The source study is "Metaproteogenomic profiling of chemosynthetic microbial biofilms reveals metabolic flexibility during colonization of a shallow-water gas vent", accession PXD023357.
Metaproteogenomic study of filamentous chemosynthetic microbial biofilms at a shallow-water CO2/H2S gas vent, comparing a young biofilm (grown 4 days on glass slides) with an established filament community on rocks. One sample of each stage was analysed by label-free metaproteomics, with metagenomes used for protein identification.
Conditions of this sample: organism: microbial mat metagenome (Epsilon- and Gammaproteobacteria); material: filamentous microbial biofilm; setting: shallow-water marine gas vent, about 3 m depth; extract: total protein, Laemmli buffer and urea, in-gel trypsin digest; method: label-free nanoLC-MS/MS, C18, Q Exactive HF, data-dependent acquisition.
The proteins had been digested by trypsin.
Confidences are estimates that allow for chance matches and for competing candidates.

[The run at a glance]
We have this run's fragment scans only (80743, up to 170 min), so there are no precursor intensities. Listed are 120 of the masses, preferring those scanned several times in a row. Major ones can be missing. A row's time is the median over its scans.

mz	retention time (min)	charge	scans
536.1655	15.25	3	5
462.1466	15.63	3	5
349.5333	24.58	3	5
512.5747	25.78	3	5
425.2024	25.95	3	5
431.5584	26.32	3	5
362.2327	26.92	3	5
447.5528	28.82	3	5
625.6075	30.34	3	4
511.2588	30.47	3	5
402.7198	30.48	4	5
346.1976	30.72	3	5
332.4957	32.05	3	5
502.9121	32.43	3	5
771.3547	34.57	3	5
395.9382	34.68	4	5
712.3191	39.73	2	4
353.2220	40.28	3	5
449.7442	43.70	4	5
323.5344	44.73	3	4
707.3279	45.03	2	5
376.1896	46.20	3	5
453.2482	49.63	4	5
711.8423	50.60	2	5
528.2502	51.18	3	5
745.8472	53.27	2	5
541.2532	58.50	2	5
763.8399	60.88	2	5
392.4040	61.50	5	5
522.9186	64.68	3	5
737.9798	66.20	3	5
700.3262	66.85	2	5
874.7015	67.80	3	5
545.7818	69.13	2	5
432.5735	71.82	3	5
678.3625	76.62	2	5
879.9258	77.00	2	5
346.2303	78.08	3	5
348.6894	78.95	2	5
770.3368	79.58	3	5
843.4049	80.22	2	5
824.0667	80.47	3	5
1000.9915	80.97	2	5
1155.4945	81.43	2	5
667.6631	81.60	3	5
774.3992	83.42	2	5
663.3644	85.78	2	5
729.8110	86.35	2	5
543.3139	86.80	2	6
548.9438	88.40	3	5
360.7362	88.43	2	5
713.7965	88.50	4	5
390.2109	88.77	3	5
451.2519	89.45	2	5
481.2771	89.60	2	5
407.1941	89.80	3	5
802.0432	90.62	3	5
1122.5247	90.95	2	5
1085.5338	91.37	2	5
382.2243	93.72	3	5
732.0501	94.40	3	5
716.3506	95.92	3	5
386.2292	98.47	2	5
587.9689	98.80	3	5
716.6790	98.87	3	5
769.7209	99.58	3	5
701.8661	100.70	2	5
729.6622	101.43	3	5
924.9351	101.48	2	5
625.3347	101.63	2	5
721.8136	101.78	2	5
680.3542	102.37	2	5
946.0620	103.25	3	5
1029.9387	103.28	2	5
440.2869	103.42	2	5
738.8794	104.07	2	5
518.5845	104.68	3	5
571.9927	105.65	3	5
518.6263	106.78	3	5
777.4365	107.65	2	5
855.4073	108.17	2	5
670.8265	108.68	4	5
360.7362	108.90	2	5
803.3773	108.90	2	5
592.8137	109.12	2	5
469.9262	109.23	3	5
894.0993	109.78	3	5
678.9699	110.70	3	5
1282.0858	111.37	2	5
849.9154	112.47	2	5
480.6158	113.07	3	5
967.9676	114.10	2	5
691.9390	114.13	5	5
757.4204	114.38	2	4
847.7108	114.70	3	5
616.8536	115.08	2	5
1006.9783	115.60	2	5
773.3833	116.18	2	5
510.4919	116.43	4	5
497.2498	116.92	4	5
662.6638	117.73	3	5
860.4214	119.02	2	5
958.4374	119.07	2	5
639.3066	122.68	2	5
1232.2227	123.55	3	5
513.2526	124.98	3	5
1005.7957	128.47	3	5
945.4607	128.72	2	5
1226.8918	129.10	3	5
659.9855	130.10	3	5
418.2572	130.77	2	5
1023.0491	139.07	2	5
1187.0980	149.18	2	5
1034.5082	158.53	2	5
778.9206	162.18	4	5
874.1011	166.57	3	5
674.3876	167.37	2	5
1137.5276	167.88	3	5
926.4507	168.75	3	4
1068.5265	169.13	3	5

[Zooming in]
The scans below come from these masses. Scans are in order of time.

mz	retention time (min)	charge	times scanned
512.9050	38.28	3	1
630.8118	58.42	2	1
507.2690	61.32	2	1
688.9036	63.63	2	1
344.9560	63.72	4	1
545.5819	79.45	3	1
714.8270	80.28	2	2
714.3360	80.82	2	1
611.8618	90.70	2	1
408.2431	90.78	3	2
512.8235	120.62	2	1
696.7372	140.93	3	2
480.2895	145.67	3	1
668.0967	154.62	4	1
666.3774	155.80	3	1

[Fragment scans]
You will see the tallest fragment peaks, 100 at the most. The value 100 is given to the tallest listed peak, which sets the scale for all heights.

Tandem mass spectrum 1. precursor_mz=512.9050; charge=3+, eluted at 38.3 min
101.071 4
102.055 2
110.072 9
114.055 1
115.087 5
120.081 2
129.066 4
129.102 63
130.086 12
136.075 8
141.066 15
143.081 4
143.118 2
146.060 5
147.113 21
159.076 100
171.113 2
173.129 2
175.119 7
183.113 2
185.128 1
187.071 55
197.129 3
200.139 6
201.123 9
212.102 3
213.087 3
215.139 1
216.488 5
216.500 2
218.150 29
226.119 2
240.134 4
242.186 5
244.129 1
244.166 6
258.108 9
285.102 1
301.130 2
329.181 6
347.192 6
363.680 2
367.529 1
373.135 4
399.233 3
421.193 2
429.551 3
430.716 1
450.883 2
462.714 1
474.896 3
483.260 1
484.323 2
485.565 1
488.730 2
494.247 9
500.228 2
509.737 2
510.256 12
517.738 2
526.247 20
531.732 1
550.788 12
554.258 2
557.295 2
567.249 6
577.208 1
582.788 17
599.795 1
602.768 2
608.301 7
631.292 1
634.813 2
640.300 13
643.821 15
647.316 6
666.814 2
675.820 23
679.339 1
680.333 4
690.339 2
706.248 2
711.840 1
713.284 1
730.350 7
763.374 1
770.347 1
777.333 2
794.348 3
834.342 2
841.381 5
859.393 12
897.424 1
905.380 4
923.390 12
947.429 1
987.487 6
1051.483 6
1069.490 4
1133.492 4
Sequences that fit:
1. DAADIKEM(+15.99)HYEAK (0.99)
Peak annotations: 102.055 imm E; 110.072 imm H; 115.087 int AA-CO; 129.102 y1-H2O; 130.086 y1-NH3; 136.075 imm Y; 143.081 int AA; 147.113 y1; 159.076 a2; 187.071 b2; 200.139 y2-H2O; 201.123 y2-NH3; 218.150 y2; 242.186 int IK; 258.108 b3; 285.102 int M(+15.99)H; 301.130 int HY; 329.181 y3-H2O; 347.192 y3; 373.135 b4; 450.883 y11³⁺; 494.247 y8-CH4SO²⁺; 510.256 y4; 517.738 y8-NH3²⁺; 526.247 y8²⁺; 550.788 y9-CH4SO²⁺; 577.208 int EM(+15.99)HY; 582.788 y9²⁺; 608.301 y10-CH4SO²⁺; 631.292 y10-H2O²⁺; 640.300 y10²⁺; 643.821 y11-CH4SO²⁺; 647.316 y5; 666.814 y11-H2O²⁺; 675.820 y11²⁺; 730.350 y6-CH4SO; 794.348 y6; 859.393 y7-CH4SO; 905.380 y7-H2O; 923.390 y7; 987.487 y8-CH4SO; 1051.483 y8

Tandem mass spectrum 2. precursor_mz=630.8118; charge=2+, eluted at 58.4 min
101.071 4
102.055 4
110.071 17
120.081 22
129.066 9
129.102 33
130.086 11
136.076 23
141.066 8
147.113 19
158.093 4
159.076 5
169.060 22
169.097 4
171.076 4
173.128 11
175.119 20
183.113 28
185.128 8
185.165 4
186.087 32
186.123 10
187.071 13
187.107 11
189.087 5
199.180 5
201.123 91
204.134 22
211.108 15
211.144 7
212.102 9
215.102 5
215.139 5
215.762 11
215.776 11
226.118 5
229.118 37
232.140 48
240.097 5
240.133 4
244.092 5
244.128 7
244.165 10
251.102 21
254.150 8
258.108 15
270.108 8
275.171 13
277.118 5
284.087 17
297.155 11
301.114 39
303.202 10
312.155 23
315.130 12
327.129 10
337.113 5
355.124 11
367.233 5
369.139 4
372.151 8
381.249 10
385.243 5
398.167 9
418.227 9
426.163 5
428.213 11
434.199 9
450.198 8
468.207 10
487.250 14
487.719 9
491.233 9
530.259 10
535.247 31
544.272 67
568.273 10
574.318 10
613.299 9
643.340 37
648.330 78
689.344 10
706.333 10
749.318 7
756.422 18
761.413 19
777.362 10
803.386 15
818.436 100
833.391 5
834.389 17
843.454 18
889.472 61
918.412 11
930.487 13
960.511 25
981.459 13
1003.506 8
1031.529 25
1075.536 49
Sequences that fit: no peptide assigned

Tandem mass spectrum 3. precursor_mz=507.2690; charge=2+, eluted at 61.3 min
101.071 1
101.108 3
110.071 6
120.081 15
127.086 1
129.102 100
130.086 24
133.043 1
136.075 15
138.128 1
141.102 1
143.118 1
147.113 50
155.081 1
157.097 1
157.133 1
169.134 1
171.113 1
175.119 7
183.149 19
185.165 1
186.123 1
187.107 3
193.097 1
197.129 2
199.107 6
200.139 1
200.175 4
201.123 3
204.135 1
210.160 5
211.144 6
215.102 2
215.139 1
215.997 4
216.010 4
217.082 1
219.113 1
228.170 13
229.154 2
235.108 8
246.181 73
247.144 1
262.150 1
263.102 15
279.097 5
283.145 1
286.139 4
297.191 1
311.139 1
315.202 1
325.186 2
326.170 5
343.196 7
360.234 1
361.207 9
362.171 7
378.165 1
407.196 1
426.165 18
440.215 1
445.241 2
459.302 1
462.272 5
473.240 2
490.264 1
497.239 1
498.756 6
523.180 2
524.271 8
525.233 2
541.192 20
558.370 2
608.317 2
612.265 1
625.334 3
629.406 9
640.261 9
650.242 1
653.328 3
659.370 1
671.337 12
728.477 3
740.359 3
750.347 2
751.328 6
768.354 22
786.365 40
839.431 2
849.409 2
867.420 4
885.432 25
Sequences that fit:
1. KVDFYDVK (0.99)
Peak annotations: 101.108 a1; 120.081 imm F; 129.102 y1-H2O; 130.086 y1-NH3; 136.075 imm Y; 147.113 y1; 187.107 int VD-CO; 200.175 a2; 210.160 b2-H2O; 211.144 b2-NH3; 215.102 int VD; 228.170 b2; 229.154 y2-NH3; 235.108 int DF-CO; 246.181 y2; 263.102 int DF; 279.097 int YD; 283.145 int FY-CO; 311.139 int FY; 315.202 a3; 325.186 b3-H2O; 326.170 b3-NH3; 343.196 b3; 361.207 y3; 362.171 int VDF; 378.165 int YDV; 426.165 int DFY; 462.272 a4; 473.240 b4-NH3; 490.264 b4; 498.756 precursor-NH3²⁺; 524.271 y4; 525.233 int VDFY; 541.192 int DFYD; 625.334 a5; 653.328 b5; 671.337 y5; 740.359 a6; 750.347 b6-H2O; 751.328 b6-NH3; 768.354 b6; 786.365 y6; 839.431 a7; 849.409 b7-H2O; 867.420 b7; 885.432 y7

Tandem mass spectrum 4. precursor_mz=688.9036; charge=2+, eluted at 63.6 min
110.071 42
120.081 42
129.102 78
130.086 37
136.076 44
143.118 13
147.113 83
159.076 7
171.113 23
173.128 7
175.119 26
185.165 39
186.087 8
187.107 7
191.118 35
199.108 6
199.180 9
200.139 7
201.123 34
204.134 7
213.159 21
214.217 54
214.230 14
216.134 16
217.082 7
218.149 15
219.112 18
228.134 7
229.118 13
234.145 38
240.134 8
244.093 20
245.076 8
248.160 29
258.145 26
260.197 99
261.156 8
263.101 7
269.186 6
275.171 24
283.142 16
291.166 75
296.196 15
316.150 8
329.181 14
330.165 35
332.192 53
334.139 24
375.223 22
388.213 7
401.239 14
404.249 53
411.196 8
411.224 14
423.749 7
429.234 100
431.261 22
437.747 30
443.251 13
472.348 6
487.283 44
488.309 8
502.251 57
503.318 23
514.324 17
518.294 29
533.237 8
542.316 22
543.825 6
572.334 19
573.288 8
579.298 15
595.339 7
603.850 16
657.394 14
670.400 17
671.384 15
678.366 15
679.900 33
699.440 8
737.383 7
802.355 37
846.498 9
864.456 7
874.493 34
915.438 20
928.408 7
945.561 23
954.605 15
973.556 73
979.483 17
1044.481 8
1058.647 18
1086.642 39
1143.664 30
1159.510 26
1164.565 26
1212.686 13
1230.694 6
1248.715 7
Sequences that fit:
1. GIHDRVPVVLGSK (0.99)
Peak annotations: 110.071 imm H; 129.102 y1-H2O; 130.086 y1-NH3; 143.118 a2; 147.113 y1; 171.113 b2; 216.134 y2-H2O; 234.145 y2; 240.134 int LGS-H2O; 258.145 int LGS; 291.166 y3; 296.196 int VPV; 388.213 b7²⁺; 404.249 y4; 429.234 b8-NH3²⁺; 437.747 b8²⁺; 487.283 b9²⁺; 503.318 y5; 543.825 b10²⁺; 572.334 b11²⁺; 579.298 b5; 595.339 y11-NH3²⁺; 603.850 y11²⁺; 678.366 b6; 679.900 precursor-H2O²⁺; 699.440 y7; 846.498 a8; 874.493 b8; 945.561 a9; 954.605 y9; 973.556 b9; 1058.647 a10; 1086.642 b10; 1143.664 b11; 1212.686 b12-H2O; 1230.694 b12

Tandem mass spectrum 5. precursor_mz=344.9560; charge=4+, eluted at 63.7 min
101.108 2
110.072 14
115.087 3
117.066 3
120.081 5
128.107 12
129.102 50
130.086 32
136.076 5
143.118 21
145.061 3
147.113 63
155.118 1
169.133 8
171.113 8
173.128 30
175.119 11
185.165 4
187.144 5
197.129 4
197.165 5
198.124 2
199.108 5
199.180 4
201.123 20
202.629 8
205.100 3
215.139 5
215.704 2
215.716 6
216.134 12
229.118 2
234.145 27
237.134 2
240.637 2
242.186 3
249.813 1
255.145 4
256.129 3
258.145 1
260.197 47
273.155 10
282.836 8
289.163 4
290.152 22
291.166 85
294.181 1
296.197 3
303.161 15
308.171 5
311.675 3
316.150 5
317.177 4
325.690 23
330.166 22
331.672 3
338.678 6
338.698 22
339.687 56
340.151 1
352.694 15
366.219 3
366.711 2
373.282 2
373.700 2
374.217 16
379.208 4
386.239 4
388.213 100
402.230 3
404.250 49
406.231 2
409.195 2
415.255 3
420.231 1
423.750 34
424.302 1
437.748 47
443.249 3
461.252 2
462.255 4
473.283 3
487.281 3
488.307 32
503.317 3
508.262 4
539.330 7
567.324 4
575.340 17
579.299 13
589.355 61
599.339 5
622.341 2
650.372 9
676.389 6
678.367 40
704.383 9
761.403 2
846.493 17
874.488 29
The same neutral mass as scan 4, at another charge and at about the same time. Shared peaks include scan 4's b8, b8²⁺, b9²⁺, y1, y2, y3, y4 and y5.
Sequences that fit:
1. GIHDRVPVVLGSK (0.99)
Peak annotations: 101.108 imm K; 110.072 imm H; 117.066 int GS-CO; 129.102 y1-H2O; 130.086 y1-NH3; 143.118 a2; 145.061 int GS; 147.113 y1; 169.133 int VP-CO; 171.113 b2; 197.129 int VP; 202.629 y4²⁺; 216.134 y2-H2O; 234.145 y2; 258.145 int LGS; 273.155 y3-H2O; 290.152 b5²⁺; 291.166 y3; 296.197 int VPV; 308.171 b3; 339.687 b6²⁺; 379.208 b7-H2O²⁺; 386.239 y4-H2O; 388.213 b7²⁺; 404.250 y4; 409.195 int HDR; 437.748 b8²⁺; 487.281 b9²⁺; 503.317 y5; 508.262 int HDRV; 579.299 b5; 650.372 a6; 678.367 b6; 846.493 a8; 874.488 b8

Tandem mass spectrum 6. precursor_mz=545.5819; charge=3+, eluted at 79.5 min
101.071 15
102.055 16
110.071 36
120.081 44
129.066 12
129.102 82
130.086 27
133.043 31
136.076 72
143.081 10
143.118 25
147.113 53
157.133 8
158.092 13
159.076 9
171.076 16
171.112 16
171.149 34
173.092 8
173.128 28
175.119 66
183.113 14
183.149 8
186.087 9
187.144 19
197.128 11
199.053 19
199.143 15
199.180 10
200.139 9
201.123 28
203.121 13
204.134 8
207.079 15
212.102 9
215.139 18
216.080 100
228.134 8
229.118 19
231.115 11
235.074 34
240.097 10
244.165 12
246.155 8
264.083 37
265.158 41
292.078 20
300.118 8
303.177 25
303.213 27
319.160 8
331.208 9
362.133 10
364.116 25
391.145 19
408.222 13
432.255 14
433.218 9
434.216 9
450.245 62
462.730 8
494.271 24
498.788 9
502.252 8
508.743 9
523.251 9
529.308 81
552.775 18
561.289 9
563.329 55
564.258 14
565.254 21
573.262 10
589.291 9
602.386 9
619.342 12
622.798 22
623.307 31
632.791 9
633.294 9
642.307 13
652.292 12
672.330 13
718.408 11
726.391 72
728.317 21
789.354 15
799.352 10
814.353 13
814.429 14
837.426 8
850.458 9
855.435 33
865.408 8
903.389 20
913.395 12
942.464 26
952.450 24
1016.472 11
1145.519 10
Sequences that fit:
1. C(+57.02)MVVEINHEDNFK (0.99)
Peak annotations: 102.055 imm E; 110.071 imm H; 120.081 imm F; 129.102 y1-H2O; 130.086 y1-NH3; 133.043 a1; 147.113 y1; 264.083 a2; 292.078 b2; 391.145 b3; 408.222 y3; 508.743 y8²⁺; 523.251 y4; 564.258 y9-H2O²⁺; 573.262 y9²⁺; 622.798 y10²⁺; 652.292 y5; 672.330 y11²⁺; 789.354 y6; 903.389 y7; 1016.472 y8; 1145.519 y9

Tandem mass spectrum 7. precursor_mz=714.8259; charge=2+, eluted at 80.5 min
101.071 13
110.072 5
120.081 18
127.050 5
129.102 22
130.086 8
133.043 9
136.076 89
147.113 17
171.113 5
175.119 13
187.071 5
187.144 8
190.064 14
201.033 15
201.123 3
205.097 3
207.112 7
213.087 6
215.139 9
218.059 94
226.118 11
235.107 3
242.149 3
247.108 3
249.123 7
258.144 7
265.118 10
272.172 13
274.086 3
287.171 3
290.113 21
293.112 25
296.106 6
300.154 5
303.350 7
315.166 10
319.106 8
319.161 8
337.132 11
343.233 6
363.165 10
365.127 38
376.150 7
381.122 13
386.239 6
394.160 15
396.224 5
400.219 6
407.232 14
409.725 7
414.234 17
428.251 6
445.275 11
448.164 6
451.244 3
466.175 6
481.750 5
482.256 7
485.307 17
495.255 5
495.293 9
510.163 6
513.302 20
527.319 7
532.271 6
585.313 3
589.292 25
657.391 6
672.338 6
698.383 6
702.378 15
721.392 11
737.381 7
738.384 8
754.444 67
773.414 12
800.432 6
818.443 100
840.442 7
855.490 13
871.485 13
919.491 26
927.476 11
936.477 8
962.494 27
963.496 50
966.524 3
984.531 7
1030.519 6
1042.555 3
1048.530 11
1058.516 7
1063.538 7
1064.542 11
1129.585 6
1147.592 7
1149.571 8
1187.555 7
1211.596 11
Sequences that fit:
1. C(+57.02)GFTPQYEGLQK picked at isotope +1 (0.80)
2. C(+57.02)GFTPQ(+0.98)YEGLQK (0.05)
Either deamidation, or the instrument picked a heavier isotope.
Peak annotations, taking the likeliest candidate: 101.071 imm Q; 120.081 imm F; 129.102 y1-H2O; 130.086 y1-NH3; 133.043 a1; 136.076 imm Y; 147.113 y1; 190.064 a2; 218.059 b2; 258.144 y2-NH3; 300.154 int EGL; 337.132 a3; 365.127 b3; 428.251 y4-NH3; 445.275 y4; 448.164 b4-H2O; 466.175 b4; 481.750 y8²⁺; 482.256 y8²⁺+i; 532.271 y9²⁺; 737.381 y6; 738.384 y6+i; 962.494 y8; 963.496 y8+i; 1063.538 y9; 1064.542 y9+i

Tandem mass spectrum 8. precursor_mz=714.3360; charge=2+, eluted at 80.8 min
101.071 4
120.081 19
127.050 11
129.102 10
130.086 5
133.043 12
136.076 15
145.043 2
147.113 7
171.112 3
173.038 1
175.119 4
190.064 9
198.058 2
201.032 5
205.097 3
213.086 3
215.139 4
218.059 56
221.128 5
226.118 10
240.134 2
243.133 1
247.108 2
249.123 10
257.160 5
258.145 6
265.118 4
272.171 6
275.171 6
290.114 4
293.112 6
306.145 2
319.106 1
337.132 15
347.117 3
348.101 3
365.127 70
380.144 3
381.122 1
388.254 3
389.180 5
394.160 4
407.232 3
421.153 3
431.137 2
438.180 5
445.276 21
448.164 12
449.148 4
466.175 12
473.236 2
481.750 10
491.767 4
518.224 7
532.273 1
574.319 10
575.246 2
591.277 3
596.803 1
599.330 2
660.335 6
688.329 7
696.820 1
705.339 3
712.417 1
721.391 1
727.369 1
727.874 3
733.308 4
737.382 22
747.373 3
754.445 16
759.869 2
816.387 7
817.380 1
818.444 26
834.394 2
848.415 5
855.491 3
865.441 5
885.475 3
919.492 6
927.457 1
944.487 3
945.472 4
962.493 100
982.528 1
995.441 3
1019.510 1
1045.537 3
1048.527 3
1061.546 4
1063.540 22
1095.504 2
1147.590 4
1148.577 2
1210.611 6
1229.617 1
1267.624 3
Sequences that fit:
1. C(+57.02)GFTPQYEGLQK (0.99)
Peak annotations: 101.071 imm Q; 120.081 imm F; 129.102 y1-H2O; 130.086 y1-NH3; 133.043 a1; 136.076 imm Y; 147.113 y1; 171.112 int GL; 190.064 a2; 205.097 int GF; 218.059 b2; 221.128 int FT-CO; 226.118 int PQ; 249.123 int FT; 257.160 y2-H2O; 258.145 y2-NH3; 265.118 int YE-CO; 275.171 y2; 293.112 int YE; 306.145 int GFT; 337.132 a3; 347.117 b3-H2O; 365.127 b3; 388.254 y3; 389.180 int PQY; 438.180 a4; 445.276 y4; 448.164 b4-H2O; 466.175 b4; 473.236 y8-NH3²⁺; 481.750 y8²⁺; 518.224 int PQYE; 532.273 y9²⁺; 574.319 y5; 575.246 int PQYEG; 596.803 y10-H2O²⁺; 688.329 int PQYEGL; 737.382 y6; 848.415 y7-NH3; 865.441 y7; 944.487 y8-H2O; 945.472 y8-NH3; 962.493 y8; 1045.537 y9-H2O; 1063.540 y9; 1210.611 y10; 1267.624 y11

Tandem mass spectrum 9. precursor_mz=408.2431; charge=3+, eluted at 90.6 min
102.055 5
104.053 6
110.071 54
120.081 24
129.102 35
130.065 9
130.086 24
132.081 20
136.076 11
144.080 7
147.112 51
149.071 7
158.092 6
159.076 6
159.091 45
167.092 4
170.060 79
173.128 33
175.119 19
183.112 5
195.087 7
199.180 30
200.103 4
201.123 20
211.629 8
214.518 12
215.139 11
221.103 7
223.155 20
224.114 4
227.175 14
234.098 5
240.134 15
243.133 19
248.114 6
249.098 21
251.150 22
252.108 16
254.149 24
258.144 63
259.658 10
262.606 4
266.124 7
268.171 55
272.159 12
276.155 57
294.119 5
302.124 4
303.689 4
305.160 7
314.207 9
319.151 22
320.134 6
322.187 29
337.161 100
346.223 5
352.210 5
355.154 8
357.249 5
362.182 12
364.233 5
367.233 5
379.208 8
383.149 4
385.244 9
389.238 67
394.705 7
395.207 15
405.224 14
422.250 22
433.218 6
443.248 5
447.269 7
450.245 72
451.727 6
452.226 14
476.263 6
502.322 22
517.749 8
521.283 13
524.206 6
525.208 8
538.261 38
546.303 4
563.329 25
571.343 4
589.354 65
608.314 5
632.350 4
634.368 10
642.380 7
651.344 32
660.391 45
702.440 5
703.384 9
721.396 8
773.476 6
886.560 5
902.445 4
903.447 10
Sequences that fit:
1. AQHIIGTLIEK (0.99)
Peak annotations: 102.055 imm E; 110.071 imm H; 129.102 y1-H2O; 130.086 y1-NH3; 147.112 y1; 200.103 b2; 254.149 int IGT-H2O; 258.144 y2-H2O; 272.159 int IGT; 276.155 y2; 319.151 b3-H2O; 320.134 b3-NH3; 322.187 y6-NH3²⁺; 337.161 b3; 364.233 int HII; 379.208 int QHI; 385.244 int IIGT; 389.238 y3; 422.250 a4; 433.218 b4-NH3; 450.245 b4; 502.322 y4; 546.303 b5-NH3; 563.329 b5; 642.380 y6-H2O; 660.391 y6; 703.384 b7-H2O; 721.396 b7; 773.476 y7; 886.560 y8

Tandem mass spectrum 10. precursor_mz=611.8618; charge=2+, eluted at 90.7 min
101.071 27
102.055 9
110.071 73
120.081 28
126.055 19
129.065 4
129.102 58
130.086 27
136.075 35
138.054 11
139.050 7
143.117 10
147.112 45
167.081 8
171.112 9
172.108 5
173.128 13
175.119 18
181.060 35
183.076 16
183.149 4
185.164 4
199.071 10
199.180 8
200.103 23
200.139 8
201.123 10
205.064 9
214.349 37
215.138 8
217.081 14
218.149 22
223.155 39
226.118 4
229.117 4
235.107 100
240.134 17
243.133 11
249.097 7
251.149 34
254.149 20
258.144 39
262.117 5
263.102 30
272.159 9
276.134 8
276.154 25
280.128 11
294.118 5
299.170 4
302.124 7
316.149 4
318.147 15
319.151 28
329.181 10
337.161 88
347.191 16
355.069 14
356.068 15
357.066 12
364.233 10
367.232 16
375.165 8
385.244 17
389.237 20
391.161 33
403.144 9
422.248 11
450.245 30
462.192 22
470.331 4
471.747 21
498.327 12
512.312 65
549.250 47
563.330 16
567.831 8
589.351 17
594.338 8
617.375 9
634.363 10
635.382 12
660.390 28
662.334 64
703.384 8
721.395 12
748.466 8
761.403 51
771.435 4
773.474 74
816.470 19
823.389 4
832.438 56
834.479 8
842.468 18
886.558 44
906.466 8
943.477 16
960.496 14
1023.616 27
The same neutral mass as scan 9, at another charge and at about the same time. Recurring here: that scan's b5, b7, y1, y2, y3, y6, y7 and y8.
Sequences that fit:
1. AQHIIGTLIEK (0.99)
Peak annotations: 101.071 imm Q; 102.055 imm E; 110.071 imm H; 129.102 y1-H2O; 130.086 y1-NH3; 147.112 y1; 172.108 a2; 183.076 b2-NH3; 200.103 b2; 254.149 int IGT-H2O; 258.144 y2-H2O; 272.159 int IGT; 276.154 y2; 319.151 b3-H2O; 337.161 b3; 364.233 int HII; 385.244 int IIGT; 389.237 y3; 422.248 a4; 450.245 b4; 512.312 y9²⁺; 563.330 b5; 567.831 y10-NH3²⁺; 660.390 y6; 703.384 b7-H2O; 721.395 b7; 773.474 y7; 816.470 b8-H2O; 834.479 b8; 886.558 y8; 1023.616 y9

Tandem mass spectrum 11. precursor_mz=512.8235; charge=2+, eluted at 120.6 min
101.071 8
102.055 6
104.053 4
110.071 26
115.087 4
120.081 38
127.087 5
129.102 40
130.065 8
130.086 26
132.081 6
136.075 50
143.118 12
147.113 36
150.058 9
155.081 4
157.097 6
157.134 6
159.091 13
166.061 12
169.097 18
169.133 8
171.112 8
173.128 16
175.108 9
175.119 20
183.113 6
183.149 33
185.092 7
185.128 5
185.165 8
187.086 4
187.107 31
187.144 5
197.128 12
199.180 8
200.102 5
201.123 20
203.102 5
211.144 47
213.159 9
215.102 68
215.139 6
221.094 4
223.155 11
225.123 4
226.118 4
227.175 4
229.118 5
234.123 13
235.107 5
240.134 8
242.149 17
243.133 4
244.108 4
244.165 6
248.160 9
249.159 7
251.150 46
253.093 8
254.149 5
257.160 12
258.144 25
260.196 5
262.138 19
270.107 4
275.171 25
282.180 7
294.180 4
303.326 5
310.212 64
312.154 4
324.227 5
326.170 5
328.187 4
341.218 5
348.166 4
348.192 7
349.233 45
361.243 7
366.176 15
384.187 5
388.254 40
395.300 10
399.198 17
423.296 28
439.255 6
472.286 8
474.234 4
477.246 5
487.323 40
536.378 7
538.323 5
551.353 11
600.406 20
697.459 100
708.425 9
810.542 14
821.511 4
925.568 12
Sequences that fit:
1. VDLPIVIQK (0.99)
Peak annotations: 101.071 imm Q; 129.102 y1-H2O; 130.086 y1-NH3; 147.113 y1; 187.107 a2; 215.102 b2; 244.165 y4²⁺; 257.160 y2-H2O; 258.144 y2-NH3; 275.171 y2; 310.212 int PIV; 324.227 int LPI; 326.170 int DLP; 328.187 b3; 341.218 int VIQ; 349.233 y6²⁺; 388.254 y3; 423.296 int LPIV; 439.255 int DLPI; 487.323 y4; 538.323 b5; 551.353 int PIVIQ; 600.406 y5; 697.459 y6; 810.542 y7; 925.568 y8

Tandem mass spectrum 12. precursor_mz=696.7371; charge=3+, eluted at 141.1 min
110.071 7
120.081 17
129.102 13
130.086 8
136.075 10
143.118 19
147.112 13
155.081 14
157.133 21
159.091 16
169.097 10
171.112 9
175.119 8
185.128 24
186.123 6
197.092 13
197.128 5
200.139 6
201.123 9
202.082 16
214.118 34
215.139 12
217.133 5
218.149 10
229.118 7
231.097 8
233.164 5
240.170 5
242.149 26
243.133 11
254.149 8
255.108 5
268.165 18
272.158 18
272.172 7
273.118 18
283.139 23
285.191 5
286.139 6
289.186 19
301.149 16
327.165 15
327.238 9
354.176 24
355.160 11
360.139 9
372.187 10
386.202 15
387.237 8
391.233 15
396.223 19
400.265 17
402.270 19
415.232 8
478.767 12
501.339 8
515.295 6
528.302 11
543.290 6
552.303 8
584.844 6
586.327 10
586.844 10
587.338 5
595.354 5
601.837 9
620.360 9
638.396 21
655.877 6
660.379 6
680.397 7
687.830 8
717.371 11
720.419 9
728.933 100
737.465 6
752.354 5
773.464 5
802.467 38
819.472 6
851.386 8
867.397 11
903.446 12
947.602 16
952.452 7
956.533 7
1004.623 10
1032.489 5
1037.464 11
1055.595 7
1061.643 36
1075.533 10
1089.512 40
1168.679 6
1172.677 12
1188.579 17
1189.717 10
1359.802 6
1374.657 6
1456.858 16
Sequences that fit:
1. VNSAIFPGLQGGPLVHVIAAK (0.99)
Peak annotations: 110.071 imm H; 120.081 imm F; 129.102 y1-H2O; 130.086 y1-NH3; 143.118 int GL-CO; 147.112 y1; 155.081 int PG; 157.133 int AI-CO; 171.112 int GL; 185.128 int AI; 186.123 a2; 197.092 b2-NH3; 200.139 y2-H2O; 201.123 y2-NH3; 202.082 int NS; 214.118 b2; 218.149 y2; 242.149 int LQ; 255.108 int NSA-H2O; 268.165 int PGL; 272.158 y3-NH3; 273.118 int NSA; 283.139 b3-H2O; 289.186 y3; 301.149 b3; 354.176 b4-H2O; 355.160 b4-NH3; 372.187 b4; 386.202 int NSAI; 396.223 int PGLQ; 402.270 y4; 415.232 int IFPG; 501.339 y5; 586.844 y12-NH3²⁺; 595.354 y12²⁺; 638.396 y6; 720.419 y15-NH3²⁺; 728.933 y15²⁺; 737.465 y7; 802.467 y16²⁺; 947.602 y9; 1004.623 y10; 1061.643 y11; 1172.677 y12-NH3; 1359.802 y14; 1456.858 y15

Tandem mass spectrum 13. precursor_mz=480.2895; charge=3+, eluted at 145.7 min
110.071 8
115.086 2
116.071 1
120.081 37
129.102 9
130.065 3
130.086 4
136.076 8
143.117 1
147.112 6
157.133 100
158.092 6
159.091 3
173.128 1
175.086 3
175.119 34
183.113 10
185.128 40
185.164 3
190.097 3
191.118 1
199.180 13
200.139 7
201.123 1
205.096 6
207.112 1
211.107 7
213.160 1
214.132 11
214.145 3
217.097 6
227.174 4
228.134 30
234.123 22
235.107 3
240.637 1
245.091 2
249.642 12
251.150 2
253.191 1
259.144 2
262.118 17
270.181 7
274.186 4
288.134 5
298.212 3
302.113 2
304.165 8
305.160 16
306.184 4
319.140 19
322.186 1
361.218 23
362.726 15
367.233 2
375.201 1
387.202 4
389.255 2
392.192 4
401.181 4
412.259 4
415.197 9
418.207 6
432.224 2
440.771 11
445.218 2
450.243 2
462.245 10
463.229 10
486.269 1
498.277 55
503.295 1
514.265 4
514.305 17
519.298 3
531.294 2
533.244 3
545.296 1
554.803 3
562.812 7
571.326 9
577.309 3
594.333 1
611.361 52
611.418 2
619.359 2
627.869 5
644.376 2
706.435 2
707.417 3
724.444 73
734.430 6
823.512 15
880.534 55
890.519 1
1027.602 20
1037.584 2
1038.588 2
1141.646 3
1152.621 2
Sequences that fit:
1. ALIGFGRLPEPLR (0.99)
Peak annotations: 120.081 imm F; 157.133 a2; 158.092 y1-NH3; 175.119 y1; 185.128 b2; 199.180 int LI-CO; 205.096 int GF; 214.132 int GR; 227.174 int LI; 262.118 int GFG; 298.212 b3; 375.201 int IGFG; 440.771 y7²⁺; 562.812 y10-NH3²⁺; 571.326 y10²⁺; 619.359 y11-NH3²⁺; 627.869 y11²⁺; 880.534 y7; 1037.584 b10-NH3; 1038.588 b10-NH3+i; 1141.646 y10

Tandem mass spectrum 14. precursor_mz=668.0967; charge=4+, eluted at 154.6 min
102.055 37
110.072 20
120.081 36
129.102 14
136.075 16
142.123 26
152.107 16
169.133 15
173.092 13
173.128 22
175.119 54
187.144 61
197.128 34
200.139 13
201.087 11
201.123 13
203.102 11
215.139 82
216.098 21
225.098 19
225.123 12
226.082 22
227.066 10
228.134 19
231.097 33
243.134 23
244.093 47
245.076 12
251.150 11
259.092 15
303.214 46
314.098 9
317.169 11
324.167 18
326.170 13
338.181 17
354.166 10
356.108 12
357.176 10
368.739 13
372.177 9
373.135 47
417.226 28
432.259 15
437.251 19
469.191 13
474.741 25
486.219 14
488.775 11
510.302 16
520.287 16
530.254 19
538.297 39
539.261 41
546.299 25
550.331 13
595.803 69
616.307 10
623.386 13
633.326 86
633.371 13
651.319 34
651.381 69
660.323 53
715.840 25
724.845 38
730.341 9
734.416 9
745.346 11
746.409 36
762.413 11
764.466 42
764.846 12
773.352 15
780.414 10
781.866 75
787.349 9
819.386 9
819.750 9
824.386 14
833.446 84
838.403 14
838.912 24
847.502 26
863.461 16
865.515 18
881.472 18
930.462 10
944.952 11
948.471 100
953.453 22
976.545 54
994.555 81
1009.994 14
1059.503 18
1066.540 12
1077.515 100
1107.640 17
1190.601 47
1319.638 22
Sequences that fit:
1. LTVSHLLSE(+14.02)VNEELEESLSNEKR (0.25)
2. anything else (0.75)
Peak annotations: 102.055 imm E; 110.072 imm H; 175.119 y1; 187.144 a2; 197.128 b2-H2O; 215.139 b2; 303.214 y2; 317.169 y5²⁺; 324.167 int VSH; 338.181 int SHL; 354.166 int EEL-H2O; 357.176 int E(+14.02)VN; 372.177 int EEL; 373.135 int NEE; 417.226 y7²⁺; 432.259 y3; 437.251 int VSHL; 486.219 int E(+14.02)VNE; 488.775 b9-H2O²⁺; 510.302 a5; 520.287 b5-H2O; 538.297 b5; 546.299 y4; 616.307 y5-NH3; 623.386 a6; 633.326 y5; 633.371 b6-H2O; 651.381 b6; 746.409 y6; 764.466 b7; 833.446 y7; 838.403 y14²⁺; 838.912 y14²⁺+i; 953.453 y16²⁺; 976.545 b9-H2O; 994.555 b9; 1009.994 y17²⁺; 1066.540 y18²⁺

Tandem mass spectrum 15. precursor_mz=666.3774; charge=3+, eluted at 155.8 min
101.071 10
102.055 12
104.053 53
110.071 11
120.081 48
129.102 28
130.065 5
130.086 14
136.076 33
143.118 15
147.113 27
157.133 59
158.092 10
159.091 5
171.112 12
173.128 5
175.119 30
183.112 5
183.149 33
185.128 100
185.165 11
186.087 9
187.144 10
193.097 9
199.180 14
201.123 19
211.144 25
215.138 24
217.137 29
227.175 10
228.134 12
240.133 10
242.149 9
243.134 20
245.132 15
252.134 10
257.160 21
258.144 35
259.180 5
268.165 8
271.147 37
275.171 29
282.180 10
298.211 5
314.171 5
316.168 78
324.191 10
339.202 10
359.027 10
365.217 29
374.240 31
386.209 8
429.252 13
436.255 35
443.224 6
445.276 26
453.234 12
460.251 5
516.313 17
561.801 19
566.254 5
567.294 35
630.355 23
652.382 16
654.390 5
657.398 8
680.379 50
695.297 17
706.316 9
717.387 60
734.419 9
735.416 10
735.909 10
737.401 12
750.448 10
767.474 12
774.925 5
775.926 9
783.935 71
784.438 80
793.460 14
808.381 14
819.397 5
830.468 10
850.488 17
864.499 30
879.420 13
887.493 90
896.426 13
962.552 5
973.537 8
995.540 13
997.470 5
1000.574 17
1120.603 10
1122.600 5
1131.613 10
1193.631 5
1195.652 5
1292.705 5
Sequences that fit:
1. ALMLPPGLAMIGLSNAAVEK picked at isotope +1 (0.80)
2. anything else (0.20)
Peak annotations: 102.055 imm E; 104.053 imm M; 129.102 y1-H2O; 130.086 y1-NH3; 147.113 y1; 157.133 a2; 185.128 b2; 242.149 int GLA; 252.134 int PPG; 258.144 y2-H2O; 268.165 int PGL; 316.168 b3; 339.202 int PGLA; 365.217 int LPPG; 429.252 b4; 436.255 int PPGLA; 567.294 int PPGLAM; 652.382 a7; 680.379 b7; 735.909 y15²⁺; 793.460 b8; 864.499 b9; 995.540 b10

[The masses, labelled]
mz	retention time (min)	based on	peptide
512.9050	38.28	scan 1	DAADIKEM(+15.99)HYEAK
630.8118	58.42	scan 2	not assigned
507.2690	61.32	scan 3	KVDFYDVK
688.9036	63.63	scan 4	GIHDRVPVVLGSK
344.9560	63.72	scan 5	GIHDRVPVVLGSK
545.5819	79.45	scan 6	C(+57.02)MVVEINHEDNFK
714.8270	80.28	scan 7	C(+57.02)GFTPQYEGLQK picked at isotope +1 (uncertain)
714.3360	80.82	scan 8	C(+57.02)GFTPQYEGLQK
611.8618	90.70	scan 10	AQHIIGTLIEK
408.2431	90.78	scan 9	AQHIIGTLIEK
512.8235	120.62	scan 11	VDLPIVIQK
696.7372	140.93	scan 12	VNSAIFPGLQGGPLVHVIAAK
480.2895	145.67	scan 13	ALIGFGRLPEPLR
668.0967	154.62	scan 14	LTVSHLLSE(+14.02)VNEELEESLSNEKR (only a guess)
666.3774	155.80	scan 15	ALMLPPGLAMIGLSNAAVEK picked at isotope +1 (uncertain)